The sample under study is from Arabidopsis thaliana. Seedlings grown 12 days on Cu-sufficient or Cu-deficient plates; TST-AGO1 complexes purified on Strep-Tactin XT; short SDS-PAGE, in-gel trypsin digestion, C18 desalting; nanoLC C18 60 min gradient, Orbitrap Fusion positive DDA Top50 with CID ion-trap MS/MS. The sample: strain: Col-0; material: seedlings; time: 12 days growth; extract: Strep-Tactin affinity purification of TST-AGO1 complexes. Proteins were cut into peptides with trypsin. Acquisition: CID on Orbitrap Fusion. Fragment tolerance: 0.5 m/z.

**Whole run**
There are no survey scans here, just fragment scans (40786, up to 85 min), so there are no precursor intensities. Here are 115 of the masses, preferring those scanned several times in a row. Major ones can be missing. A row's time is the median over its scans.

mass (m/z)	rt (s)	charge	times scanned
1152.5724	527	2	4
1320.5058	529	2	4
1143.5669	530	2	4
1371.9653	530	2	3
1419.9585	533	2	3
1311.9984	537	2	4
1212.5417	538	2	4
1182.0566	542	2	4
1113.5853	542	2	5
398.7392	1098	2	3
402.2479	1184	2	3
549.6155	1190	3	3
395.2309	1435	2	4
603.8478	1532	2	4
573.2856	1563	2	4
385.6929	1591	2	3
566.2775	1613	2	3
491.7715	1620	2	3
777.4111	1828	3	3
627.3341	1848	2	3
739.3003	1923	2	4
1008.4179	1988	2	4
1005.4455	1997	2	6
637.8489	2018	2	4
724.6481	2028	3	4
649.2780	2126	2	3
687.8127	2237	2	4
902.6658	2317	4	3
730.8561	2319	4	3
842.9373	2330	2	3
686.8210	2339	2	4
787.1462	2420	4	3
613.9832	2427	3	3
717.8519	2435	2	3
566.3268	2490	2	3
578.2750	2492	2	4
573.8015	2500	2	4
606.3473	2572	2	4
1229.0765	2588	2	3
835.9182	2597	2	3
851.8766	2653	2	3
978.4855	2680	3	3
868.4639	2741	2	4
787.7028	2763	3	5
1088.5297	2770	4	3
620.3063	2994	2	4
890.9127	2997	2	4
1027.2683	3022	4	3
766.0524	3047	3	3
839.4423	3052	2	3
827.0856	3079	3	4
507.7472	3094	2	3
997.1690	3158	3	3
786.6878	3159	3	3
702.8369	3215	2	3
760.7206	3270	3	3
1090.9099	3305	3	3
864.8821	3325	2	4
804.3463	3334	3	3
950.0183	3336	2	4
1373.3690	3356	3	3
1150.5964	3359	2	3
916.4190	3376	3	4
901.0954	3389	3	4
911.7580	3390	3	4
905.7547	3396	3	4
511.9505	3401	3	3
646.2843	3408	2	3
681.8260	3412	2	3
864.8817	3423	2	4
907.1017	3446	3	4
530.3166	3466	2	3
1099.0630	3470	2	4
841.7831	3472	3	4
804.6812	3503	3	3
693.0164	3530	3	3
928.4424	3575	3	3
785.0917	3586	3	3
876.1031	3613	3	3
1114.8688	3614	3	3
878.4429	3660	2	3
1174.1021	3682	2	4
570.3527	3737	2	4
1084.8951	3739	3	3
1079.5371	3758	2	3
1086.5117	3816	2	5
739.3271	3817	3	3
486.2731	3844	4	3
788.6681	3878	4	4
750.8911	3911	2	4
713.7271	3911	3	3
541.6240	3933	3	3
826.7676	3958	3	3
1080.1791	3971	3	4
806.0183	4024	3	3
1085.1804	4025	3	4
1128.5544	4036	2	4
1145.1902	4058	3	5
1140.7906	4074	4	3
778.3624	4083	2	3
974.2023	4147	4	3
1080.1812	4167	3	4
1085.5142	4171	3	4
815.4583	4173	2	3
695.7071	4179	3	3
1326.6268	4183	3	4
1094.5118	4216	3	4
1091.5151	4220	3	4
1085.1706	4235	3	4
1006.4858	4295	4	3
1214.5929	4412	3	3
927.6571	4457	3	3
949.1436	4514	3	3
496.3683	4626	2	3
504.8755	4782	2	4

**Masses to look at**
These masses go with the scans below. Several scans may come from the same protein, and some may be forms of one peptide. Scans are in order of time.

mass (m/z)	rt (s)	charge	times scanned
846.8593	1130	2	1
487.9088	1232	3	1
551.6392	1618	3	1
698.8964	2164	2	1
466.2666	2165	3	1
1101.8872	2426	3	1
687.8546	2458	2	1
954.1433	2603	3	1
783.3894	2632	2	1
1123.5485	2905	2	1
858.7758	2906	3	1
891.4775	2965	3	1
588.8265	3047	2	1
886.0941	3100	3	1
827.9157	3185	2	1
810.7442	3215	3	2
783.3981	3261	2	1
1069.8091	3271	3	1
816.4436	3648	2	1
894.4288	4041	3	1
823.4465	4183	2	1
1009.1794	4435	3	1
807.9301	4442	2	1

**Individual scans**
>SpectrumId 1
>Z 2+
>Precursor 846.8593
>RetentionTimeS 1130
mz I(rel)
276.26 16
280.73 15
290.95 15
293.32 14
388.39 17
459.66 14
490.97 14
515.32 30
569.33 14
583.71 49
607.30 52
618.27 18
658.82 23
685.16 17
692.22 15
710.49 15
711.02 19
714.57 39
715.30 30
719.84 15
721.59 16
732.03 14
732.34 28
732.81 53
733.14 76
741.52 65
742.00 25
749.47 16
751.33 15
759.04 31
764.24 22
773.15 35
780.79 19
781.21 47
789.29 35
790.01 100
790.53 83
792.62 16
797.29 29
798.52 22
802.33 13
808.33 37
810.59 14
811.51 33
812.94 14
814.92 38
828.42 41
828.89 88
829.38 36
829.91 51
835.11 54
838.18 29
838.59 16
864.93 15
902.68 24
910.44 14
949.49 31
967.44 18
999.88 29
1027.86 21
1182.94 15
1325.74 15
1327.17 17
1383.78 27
Best candidate: NPVGDNEGSSEGSSNSR
Certainty: 0.90
Protein: Uncharacterized protein At5g49220 (At5g49220, Q8VZK6)
What each peak is:
293.32	b3-H2O
569.33	a6
607.30	y6
741.52	y15++
790.01	y16++
838.18	precursor-H2O++
910.44	y9
967.44	y10
1325.74	y13

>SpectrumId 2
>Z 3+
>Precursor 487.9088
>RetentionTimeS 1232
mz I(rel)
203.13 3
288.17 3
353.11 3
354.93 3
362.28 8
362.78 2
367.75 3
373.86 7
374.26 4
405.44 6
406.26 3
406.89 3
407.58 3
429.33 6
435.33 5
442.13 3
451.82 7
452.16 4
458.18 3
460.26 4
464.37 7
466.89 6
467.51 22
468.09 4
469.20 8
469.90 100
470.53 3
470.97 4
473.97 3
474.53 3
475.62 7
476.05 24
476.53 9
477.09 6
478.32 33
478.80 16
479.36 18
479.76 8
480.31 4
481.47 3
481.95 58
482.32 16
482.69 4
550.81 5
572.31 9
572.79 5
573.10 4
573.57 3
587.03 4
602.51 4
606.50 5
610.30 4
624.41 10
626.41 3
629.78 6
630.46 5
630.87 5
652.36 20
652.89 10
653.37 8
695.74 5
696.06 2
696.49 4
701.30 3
Best candidate: ASC(cam)YKEVGEYKK
Certainty: 0.98
Protein: Tetratricopeptide repeat (TPR)-like superfamily protein (At3g16760, A0A654F7W2)
What each peak is:
362.28	y6++
572.31	y9++
610.30	b5
624.41	y5
652.36	y10++

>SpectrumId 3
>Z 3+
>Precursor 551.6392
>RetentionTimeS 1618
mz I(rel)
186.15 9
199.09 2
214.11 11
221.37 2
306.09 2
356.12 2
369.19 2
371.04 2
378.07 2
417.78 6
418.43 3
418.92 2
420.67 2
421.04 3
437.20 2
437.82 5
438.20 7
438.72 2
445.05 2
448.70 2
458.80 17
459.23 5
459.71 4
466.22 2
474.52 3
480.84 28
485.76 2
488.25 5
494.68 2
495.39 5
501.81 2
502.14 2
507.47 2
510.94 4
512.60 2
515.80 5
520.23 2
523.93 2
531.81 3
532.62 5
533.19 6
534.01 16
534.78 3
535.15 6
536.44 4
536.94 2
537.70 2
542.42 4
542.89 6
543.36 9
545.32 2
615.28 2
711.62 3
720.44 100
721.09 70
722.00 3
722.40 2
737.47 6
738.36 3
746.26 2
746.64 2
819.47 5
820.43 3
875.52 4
Best candidate: NVPLKNAPPVSASGSSK
Certainty: 0.99
Protein: Tetratricopeptide repeat (TPR)-like superfamily protein (At3g16760, A0A654F7W2)
What each peak is:
186.15	a2
214.11	b2
417.78	b8++
458.80	y10++
480.84	y15+++
515.80	b10++
536.44	y6
720.44	y15++
722.40	y8
737.47	b7
738.36	b7 iso1
819.47	y9
820.43	y9 iso1

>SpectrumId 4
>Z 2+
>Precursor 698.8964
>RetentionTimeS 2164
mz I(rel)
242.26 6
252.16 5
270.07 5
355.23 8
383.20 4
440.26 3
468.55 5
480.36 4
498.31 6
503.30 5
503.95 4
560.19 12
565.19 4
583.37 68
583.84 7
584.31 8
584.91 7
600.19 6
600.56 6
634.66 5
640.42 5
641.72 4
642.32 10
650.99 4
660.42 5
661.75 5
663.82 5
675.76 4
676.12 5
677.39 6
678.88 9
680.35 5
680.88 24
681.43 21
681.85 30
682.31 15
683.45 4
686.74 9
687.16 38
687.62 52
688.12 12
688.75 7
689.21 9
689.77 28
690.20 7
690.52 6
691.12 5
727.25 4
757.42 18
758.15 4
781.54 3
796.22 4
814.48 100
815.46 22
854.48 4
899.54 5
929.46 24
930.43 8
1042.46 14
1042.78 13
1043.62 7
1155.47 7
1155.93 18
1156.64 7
Best candidate: IKILDGPPGTTER
Certainty: 0.99
Protein: Flowering locus K homology domain (FLK, Q9SR13)
What each peak is:
242.26	b2
355.23	b3
440.26	a4
468.55	b4
583.37	b5
640.42	b6
642.32	y6-H2O or y12++
660.42	y6
689.77	precursor-H2O++
757.42	y7
814.48	y8
815.46	y8 iso1
929.46	y9
930.43	y9 iso1
1042.46	y10
1155.93	y11

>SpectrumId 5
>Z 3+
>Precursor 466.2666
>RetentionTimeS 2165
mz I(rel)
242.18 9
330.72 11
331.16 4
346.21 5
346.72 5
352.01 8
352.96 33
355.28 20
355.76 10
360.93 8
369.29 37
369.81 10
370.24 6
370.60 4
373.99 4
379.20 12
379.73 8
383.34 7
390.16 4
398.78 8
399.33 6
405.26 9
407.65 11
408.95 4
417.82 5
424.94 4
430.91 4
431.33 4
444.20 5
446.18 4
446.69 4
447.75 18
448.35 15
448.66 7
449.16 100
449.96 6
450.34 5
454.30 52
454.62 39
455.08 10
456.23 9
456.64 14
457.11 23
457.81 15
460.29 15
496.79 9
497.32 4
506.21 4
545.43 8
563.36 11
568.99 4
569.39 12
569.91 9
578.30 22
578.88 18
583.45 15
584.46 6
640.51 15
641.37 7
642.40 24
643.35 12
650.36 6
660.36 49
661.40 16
The same neutral mass as scan 4, in a different charge state and at about the same time. The peaks in common include scan 4's b2, b3, b5, b6 and y6.
Best candidate: IKILDGPPGTTER
Certainty: 0.99
Protein: Flowering locus K homology domain (FLK, Q9SR13)
What each peak is:
242.18	b2
330.72	y6++
355.28	b3
369.29	b7++
379.20	y7++
405.26	y3
417.82	b8++
496.79	b10++
563.36	y5
578.30	y11++
583.45	b5
584.46	b5 iso1
640.51	b6
641.37	b6 iso1
642.40	y12++ or y6-H2O
660.36	y6
661.40	y6 iso1

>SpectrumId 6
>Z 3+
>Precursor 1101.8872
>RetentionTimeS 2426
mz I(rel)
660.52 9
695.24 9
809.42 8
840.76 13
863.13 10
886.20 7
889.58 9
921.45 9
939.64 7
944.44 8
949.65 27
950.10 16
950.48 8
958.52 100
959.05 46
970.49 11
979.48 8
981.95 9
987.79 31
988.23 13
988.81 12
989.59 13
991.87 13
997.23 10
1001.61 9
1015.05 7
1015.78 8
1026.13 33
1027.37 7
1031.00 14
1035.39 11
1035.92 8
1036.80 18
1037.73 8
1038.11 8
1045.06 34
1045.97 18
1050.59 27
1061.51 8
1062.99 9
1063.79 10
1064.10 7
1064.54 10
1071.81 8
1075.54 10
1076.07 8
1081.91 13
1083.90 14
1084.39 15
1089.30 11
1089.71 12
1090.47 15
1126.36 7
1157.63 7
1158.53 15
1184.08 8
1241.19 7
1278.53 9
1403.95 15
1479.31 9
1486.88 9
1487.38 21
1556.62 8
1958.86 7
Best candidate: NTARPLSRPQYLQNGSAFSPQPSGGAMASPSK via the M+1 peak
Certainty: 0.60
Competing matches: another sequence or form, 0.40
Protein: Nuclear pore complex protein NUP35 (NUP35, O04326), if the peptide is right
What each peak is:
889.58	y19++
944.44	y20-H2O++
989.59	y11
1045.06	b19++
1063.79	y31+++
1157.63	b21++
1278.53	b24++
1486.88	b29++

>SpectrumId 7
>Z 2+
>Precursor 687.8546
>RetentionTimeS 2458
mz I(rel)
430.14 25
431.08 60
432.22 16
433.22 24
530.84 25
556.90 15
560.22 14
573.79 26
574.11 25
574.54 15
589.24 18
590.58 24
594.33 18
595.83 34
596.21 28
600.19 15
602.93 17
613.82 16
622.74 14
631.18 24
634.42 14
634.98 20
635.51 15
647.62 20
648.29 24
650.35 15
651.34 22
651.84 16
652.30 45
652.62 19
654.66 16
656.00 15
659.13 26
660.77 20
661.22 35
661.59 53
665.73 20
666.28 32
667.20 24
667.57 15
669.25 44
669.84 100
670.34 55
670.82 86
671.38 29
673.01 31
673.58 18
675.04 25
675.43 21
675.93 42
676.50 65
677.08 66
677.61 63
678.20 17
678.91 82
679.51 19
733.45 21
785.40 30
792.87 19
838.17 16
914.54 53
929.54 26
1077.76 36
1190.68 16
Best candidate: ALLYESMEKYK
Certainty: 0.99
Protein: Tetratricopeptide repeat (TPR)-like superfamily protein (At3g16760, A0A654F7W2)
What each peak is:
590.58	b5
595.83	y9++
652.30	y10++
678.91	precursor-H2O++
785.40	y6
914.54	y7
1077.76	y8
1190.68	y9

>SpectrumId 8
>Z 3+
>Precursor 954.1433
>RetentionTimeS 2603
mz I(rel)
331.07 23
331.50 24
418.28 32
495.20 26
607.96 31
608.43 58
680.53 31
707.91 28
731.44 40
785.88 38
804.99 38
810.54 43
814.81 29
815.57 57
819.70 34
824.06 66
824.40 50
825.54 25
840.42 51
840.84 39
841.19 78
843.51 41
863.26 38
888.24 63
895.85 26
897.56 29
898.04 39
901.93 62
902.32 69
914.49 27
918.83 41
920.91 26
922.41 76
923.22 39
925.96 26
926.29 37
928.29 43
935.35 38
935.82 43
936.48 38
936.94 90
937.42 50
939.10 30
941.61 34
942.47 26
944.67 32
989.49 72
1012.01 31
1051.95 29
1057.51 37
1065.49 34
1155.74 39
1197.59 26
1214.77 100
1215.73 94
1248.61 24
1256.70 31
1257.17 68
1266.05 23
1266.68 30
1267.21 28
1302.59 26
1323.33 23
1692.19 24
Best candidate: PLSRPQYLQNGSAFSPQPSGGAMASPSK
Certainty: 0.90
Protein: Nuclear pore complex protein NUP35 (NUP35, O04326)
What each peak is:
331.07	y3
418.28	y4
495.20	y11++
607.96	y13++
814.81	b15-H2O++
824.06	b15++
936.94	b17++
989.49	y11
1057.51	b20++
1155.74	y23++
1197.59	b10
1214.77	y13
1215.73	y13 iso1
1266.05	b25++

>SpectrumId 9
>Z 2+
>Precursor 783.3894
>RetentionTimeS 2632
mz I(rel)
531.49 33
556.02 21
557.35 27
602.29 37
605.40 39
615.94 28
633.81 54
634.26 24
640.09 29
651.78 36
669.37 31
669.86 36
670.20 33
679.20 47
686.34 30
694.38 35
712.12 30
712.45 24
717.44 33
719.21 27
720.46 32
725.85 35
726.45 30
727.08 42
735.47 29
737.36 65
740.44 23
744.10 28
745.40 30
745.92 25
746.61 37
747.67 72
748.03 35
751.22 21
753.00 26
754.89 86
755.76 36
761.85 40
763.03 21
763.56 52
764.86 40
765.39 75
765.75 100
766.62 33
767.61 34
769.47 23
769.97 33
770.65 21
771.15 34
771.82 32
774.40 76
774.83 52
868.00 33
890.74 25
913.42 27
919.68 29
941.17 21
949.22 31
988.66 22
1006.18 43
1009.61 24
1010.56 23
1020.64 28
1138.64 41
Best candidate: AVEKEFEMALQDR
Certainty: 0.60
Competing matches: another sequence or form, 0.40
Protein: Heat shock 70 kDa protein 14 (HSP70-14, Q9S7C0) (or a close relative), if the peptide is right
What each peak is:
557.35	b5
602.29	y5
633.81	y10++
686.34	b6-H2O
748.03	y12++
774.40	precursor-H2O++
1009.61	y8
1138.64	y9

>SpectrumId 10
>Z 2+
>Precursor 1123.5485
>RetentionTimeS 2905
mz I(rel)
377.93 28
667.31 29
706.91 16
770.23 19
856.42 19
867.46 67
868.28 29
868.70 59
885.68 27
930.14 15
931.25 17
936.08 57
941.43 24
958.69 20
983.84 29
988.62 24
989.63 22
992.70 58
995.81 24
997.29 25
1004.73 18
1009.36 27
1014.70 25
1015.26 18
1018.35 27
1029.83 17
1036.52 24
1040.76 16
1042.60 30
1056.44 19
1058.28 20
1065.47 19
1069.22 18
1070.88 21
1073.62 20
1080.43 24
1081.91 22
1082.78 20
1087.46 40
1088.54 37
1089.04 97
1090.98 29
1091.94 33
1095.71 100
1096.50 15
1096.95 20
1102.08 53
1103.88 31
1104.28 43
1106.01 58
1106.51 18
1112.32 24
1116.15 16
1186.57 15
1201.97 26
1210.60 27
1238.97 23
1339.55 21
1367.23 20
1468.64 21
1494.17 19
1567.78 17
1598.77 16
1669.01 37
Best candidate: VYLTTTVEEDLDTRGGGYEK
Certainty: 0.99
Protein: Furry (F13G24.260, Q9SD78)
What each peak is:
867.46	y8
868.28	y8 iso1
885.68	y16++
936.08	y17++
992.70	y18++
1036.52	b9
1095.71	y10
1210.60	y11
1339.55	y12
1468.64	y13
1567.78	y14
1669.01	y15

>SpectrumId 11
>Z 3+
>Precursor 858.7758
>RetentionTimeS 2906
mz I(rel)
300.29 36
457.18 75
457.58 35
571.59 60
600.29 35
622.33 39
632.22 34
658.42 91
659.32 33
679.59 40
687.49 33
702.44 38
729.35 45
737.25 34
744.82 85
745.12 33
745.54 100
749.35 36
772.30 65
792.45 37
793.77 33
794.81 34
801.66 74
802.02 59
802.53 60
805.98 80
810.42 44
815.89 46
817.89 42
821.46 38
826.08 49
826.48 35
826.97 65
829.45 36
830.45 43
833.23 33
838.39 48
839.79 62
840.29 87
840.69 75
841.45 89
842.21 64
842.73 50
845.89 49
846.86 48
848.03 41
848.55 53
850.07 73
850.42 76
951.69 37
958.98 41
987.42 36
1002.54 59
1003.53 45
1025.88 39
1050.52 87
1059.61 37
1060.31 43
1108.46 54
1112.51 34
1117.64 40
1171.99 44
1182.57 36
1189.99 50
Best candidate: ISLKDQSITGSLSSGEAEISNPQGR
Certainty: 0.90
Protein: Uncharacterized protein At5g49220 (At5g49220, Q8VZK6)
What each peak is:
457.18	y4
622.33	b12++
658.42	y6
659.32	y6 iso1
772.30	b7
794.81	y16++
845.89	y17++
958.98	b19++
1002.54	b20++
1059.61	b21++
1108.46	b22++

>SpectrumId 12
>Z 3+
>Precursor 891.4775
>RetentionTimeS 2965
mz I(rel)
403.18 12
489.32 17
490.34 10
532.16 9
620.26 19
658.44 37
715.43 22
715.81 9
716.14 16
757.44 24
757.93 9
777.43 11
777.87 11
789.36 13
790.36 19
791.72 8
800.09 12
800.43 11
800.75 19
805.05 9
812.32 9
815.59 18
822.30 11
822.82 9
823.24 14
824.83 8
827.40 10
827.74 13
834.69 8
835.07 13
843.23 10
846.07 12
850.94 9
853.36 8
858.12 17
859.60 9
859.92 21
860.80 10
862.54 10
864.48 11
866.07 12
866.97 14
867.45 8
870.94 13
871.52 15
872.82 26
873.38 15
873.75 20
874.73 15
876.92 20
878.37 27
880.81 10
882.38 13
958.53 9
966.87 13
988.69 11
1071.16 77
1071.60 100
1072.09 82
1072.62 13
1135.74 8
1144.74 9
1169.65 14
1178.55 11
Best candidate: no confident match

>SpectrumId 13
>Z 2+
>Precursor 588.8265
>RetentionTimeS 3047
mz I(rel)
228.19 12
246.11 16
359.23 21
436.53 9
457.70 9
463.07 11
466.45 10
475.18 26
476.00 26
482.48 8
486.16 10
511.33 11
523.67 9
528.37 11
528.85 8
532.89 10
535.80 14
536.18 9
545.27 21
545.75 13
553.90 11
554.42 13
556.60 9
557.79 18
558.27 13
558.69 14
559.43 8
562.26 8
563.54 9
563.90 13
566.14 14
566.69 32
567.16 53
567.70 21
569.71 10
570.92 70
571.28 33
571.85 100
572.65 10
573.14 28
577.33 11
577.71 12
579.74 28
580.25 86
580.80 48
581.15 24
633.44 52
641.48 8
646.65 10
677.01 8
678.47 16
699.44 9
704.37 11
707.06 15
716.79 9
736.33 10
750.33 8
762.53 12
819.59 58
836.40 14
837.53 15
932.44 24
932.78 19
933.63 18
Best candidate: LNLSAVIM(ox)GSR
Certainty: 0.99
Protein: Universal stress protein PHOS34 (PHOS34, Q8L4N1)
What each peak is:
228.19	b2
562.26	y5-NH3
579.74	precursor-H2O++
580.80	precursor-NH3++
678.47	y6
836.40	y8

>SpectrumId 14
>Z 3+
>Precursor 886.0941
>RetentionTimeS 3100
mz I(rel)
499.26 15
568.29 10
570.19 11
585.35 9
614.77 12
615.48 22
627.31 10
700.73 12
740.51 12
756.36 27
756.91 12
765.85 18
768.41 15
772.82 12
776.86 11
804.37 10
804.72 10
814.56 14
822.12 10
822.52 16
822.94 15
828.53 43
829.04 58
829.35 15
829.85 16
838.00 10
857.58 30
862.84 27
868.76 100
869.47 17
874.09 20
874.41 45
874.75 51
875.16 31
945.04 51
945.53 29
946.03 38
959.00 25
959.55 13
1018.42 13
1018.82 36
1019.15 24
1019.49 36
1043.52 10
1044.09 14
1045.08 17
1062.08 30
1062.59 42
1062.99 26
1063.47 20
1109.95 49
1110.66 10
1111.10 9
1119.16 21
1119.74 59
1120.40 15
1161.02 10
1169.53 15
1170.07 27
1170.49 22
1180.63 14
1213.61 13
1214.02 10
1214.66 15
Best candidate: SSGSTNSFDFDLGLGSSQGRPLNGQK
Certainty: 0.90
Protein: Tetratricopeptide repeat (TPR)-like superfamily protein (At3g16760, A0A654F7W2)
What each peak is:
756.36	y15++
768.41	b8
869.47	y8
945.04	y18++
1018.82	y19++
1062.08	y20++
1119.16	y21++
1169.53	y22++

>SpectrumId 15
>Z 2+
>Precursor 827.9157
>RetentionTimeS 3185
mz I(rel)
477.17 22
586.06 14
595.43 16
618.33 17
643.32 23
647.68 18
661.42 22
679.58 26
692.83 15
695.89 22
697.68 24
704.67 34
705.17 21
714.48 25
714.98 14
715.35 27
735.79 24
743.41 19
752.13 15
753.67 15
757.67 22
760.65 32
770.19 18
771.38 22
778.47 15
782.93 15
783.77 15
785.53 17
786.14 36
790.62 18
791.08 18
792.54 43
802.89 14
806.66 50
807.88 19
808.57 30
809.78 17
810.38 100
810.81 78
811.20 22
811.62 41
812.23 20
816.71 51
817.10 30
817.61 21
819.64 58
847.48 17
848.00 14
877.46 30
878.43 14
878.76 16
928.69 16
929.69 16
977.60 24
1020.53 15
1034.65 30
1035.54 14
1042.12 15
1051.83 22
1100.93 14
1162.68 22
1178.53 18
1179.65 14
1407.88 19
Best candidate: VYLTTTVEEDLDTR
Certainty: 0.60
Competing matches: another sequence or form, 0.40
Protein: Furry (F13G24.260, Q9SD78), if the peptide is right
What each peak is:
477.17	b4
661.42	b6-H2O
679.58	b6
778.47	b7
877.46	y7
878.43	y7 iso1
1178.53	y10
1179.65	y10 iso1

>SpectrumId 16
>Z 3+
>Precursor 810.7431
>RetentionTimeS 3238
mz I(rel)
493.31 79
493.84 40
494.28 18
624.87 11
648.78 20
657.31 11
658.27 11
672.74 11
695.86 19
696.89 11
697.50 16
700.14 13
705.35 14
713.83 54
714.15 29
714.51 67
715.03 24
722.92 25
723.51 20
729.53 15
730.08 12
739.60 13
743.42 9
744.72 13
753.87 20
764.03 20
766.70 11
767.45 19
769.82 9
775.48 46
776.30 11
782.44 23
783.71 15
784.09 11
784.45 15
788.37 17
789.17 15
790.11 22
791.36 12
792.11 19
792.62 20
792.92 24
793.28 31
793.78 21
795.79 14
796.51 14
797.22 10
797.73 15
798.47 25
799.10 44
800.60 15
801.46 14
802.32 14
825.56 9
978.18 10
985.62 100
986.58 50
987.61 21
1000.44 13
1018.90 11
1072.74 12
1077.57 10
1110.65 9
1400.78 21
Best candidate: AVMVSGKEEPESSLPPSMDGLLR via the M+1 peak
Certainty: 0.35
Competing matches: another sequence or form, 0.65
Protein: Flowering locus K homology domain (FLK, Q9SR13), if the peptide is right
What each peak is:
493.31	y9++
713.83	b14-H2O++
722.92	b14++
784.45	b8-H2O
802.32	b8
985.62	y9

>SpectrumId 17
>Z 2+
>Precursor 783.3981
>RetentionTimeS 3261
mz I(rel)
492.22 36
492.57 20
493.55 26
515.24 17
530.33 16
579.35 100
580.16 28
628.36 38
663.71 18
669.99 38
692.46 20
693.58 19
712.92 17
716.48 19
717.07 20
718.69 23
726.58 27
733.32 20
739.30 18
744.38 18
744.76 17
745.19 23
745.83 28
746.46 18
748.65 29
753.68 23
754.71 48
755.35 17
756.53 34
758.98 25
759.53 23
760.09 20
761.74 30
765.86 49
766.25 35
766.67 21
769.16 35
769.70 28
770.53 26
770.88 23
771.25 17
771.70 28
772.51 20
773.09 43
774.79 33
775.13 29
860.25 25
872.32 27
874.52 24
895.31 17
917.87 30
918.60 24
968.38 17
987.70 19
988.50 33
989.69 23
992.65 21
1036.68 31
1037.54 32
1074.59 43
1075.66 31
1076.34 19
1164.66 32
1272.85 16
Best candidate: GC(cam)ALQC(cam)AILSPTFK
Certainty: 0.99
Protein: Heat shock 70 kDa protein 14 (HSP70-14, Q9S7C0) (or a close relative)
What each peak is:
492.22	y4
530.33	b5
579.35	y5
580.16	y5 iso1
692.46	y6
744.38	b7-NH3
774.79	precursor-H2O++
874.52	b8
987.70	b9
1036.68	y9
1074.59	b10
1075.66	b10 iso1
1164.66	y10
1272.85	b12

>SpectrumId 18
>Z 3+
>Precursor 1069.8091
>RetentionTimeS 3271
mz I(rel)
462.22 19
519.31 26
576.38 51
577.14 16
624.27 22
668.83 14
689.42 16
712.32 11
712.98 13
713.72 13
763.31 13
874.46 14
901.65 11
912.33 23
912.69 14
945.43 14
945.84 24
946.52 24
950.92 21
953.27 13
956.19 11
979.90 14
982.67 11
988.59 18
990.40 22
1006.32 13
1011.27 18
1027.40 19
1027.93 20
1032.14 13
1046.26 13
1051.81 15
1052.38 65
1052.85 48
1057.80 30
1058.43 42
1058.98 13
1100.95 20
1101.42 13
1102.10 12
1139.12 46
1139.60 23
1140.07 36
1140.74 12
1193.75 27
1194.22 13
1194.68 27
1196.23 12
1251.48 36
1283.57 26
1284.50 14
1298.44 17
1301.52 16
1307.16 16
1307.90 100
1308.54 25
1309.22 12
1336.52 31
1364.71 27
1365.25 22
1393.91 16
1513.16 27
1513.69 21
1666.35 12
Best candidate: TGGGM(ox)GYSSNPSGFSGGYTSSGGFNANLGGPSMK via the M+3 peak
Certainty: 0.80
Competing matches: TGGGM(ox)GYSSN(deam)PSGFSGGYTSSGGFNANLGGPSMK via the M+2 peak, 0.05
Protein: Tetratricopeptide repeat (TPR)-like superfamily protein (At3g16760, A0A654F7W2)
What each peak is, taking the likeliest candidate:
462.22	y4
519.31	y5
576.38	y6
668.83	y14++
689.42	y7
874.46	y9
901.65	y19++
945.43	y20++
988.59	y10
1139.12	y24++
1196.23	y25++
1283.57	y27++
1336.52	y14
1364.71	y28++

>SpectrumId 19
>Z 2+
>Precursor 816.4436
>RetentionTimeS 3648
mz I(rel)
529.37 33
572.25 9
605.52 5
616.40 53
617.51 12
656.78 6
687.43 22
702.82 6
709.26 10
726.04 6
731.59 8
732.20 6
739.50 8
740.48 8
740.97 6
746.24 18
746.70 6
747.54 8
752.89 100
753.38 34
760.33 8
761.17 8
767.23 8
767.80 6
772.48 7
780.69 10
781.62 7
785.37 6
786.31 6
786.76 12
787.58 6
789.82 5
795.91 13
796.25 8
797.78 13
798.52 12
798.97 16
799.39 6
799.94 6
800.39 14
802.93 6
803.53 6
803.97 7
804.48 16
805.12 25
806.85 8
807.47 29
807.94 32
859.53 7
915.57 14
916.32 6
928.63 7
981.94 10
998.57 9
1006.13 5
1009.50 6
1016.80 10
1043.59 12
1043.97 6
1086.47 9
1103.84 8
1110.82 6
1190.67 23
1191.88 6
Best candidate: QSLLFQDLASPVSAR
Certainty: 0.99
Protein: Nuclear pore complex protein NUP35 (NUP35, O04326)
What each peak is:
529.37	y5
616.40	y6
617.51	y6 iso1
687.43	y7
752.89	y14++
800.39	y8
804.48	a7
807.47	precursor-H2O++
915.57	y9
998.57	b9-H2O
1043.59	y10
1190.67	y11

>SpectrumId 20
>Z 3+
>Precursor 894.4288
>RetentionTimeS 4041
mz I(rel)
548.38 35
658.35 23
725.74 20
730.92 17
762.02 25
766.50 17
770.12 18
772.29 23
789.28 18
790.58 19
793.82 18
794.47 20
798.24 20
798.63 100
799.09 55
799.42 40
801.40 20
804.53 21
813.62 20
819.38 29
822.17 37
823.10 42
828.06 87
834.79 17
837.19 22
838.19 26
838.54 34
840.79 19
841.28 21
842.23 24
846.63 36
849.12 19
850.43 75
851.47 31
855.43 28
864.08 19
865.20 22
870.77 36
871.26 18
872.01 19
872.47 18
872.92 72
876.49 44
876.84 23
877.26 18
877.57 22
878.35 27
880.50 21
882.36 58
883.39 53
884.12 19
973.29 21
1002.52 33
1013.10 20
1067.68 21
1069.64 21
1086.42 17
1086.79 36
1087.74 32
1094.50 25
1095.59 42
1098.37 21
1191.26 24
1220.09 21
Best candidate: NMAGGNLNGSGLPSNSDPFGSLVGFGSK
Certainty: 0.90
Protein: Tetratricopeptide repeat (TPR)-like superfamily protein (At3g16760, A0A654F7W2)
What each peak is:
548.38	y11++
658.35	b7
772.29	b8
793.82	b17++
794.47	y8
798.63	y16++
973.29	b11
1086.42	b12
1095.59	y11

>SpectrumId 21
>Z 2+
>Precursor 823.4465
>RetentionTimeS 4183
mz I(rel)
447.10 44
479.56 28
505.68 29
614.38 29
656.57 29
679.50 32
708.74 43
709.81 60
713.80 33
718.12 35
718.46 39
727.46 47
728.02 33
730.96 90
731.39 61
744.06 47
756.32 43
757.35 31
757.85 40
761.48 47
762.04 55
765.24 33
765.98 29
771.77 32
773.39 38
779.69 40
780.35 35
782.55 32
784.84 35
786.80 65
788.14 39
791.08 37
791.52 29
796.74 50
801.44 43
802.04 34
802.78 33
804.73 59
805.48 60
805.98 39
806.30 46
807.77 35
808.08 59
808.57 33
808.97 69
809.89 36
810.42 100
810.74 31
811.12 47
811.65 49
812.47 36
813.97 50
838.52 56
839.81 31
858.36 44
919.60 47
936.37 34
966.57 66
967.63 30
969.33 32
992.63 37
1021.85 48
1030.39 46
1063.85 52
Best candidate: unknown

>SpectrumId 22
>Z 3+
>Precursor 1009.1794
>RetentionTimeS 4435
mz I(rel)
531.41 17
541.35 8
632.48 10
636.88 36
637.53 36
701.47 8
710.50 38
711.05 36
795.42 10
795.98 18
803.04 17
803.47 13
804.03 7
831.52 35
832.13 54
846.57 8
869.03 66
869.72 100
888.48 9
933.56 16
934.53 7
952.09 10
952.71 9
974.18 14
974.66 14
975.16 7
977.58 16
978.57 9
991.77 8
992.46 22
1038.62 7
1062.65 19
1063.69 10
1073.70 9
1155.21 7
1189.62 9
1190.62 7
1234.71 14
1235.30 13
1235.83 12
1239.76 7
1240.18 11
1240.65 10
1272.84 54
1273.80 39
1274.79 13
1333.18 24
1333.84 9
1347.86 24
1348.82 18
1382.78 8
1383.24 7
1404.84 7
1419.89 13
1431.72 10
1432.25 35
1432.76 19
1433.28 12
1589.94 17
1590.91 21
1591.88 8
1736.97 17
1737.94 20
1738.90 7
Best candidate: unidentified

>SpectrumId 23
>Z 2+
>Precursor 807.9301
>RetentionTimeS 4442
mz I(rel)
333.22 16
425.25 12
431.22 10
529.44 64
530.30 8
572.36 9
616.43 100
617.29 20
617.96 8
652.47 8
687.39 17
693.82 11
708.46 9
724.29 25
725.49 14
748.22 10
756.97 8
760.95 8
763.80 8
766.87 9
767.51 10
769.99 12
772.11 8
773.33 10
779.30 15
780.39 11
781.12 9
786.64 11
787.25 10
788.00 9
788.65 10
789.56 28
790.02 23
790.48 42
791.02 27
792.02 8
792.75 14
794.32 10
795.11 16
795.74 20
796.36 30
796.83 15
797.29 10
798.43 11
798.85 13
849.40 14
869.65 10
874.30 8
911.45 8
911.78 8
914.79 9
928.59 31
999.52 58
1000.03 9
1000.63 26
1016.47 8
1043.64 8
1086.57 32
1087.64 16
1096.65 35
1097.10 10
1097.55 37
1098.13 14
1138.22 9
Compared with scan 19, the neutral mass is about 17.03 Da lighter. Shared peaks include that scan's y5, y6, y7 and y10.
Best candidate: (pyro)-QSLLFQDLASPVSAR
Certainty: 0.99
Protein: Nuclear pore complex protein NUP35 (NUP35, O04326)
What each peak is:
333.22	y3
425.25	b4
529.44	y5
530.30	y5 iso1
572.36	b5
616.43	y6
617.29	y6 iso1
652.47	y12++
687.39	y7
798.43	b7-NH3
798.85	precursor-H2O++
911.45	b8-NH3
928.59	b8
999.52	b9
1043.64	y10
1086.57	b10
1087.64	b10 iso1

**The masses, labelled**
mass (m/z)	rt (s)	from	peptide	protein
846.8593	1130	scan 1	NPVGDNEGSSEGSSNSR	Uncharacterized protein At5g49220 (Q8VZK6)
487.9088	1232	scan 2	ASC(cam)YKEVGEYKK	Tetratricopeptide repeat (TPR)-like superfamily protein (A0A654F7W2)
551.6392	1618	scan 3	NVPLKNAPPVSASGSSK	Tetratricopeptide repeat (TPR)-like superfamily protein (A0A654F7W2)
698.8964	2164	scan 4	IKILDGPPGTTER	FLK
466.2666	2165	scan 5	IKILDGPPGTTER	FLK
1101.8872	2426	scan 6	NTARPLSRPQYLQNGSAFSPQPSGGAMASPSK via the M+1 peak (uncertain)	NUP35, if the peptide is right
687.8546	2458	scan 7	ALLYESMEKYK	Tetratricopeptide repeat (TPR)-like superfamily protein (A0A654F7W2)
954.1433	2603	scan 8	PLSRPQYLQNGSAFSPQPSGGAMASPSK	NUP35
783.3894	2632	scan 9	AVEKEFEMALQDR (uncertain)	HSP70-14 (or a close relative), if the peptide is right
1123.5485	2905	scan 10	VYLTTTVEEDLDTRGGGYEK	F13G24.260
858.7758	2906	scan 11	ISLKDQSITGSLSSGEAEISNPQGR	Uncharacterized protein At5g49220 (Q8VZK6)
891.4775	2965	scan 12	not assigned	-
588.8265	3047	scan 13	LNLSAVIM(ox)GSR	PHOS34
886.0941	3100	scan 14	SSGSTNSFDFDLGLGSSQGRPLNGQK	Tetratricopeptide repeat (TPR)-like superfamily protein (A0A654F7W2)
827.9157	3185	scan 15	VYLTTTVEEDLDTR (uncertain)	F13G24.260, if the peptide is right
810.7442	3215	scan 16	AVMVSGKEEPESSLPPSMDGLLR via the M+1 peak (only a guess)	FLK, if the peptide is right
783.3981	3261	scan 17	GC(cam)ALQC(cam)AILSPTFK	HSP70-14 (or a close relative)
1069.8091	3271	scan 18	TGGGM(ox)GYSSNPSGFSGGYTSSGGFNANLGGPSMK via the M+3 peak (uncertain)	Tetratricopeptide repeat (TPR)-like superfamily protein (A0A654F7W2)
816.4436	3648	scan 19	QSLLFQDLASPVSAR	NUP35
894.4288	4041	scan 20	NMAGGNLNGSGLPSNSDPFGSLVGFGSK	Tetratricopeptide repeat (TPR)-like superfamily protein (A0A654F7W2)
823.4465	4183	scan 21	not assigned	-
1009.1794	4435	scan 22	not assigned	-
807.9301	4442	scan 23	(pyro)-QSLLFQDLASPVSAR	NUP35

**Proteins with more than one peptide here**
- Scans 1 and 11: 2 peptides of Uncharacterized protein At5g49220 (At5g49220, Q8VZK6). These scans cover residues 201-217 and 231-255 of its 409 residues.
- Scans 2, 3, 7, 14, 18 and 20: 6 peptides of Tetratricopeptide repeat (TPR)-like superfamily protein (At3g16760, A0A654F7W2). These scans cover residues 9-34, 125-141, 162-223, 400-411 and 434-444 of its 475 residues.
- Scans 8, 19 and 23: 2 peptides of Nuclear pore complex protein NUP35 (NUP35, O04326). These scans cover residues 14-28 and 289-316 of its 329 residues. Scan 6 may belong here too.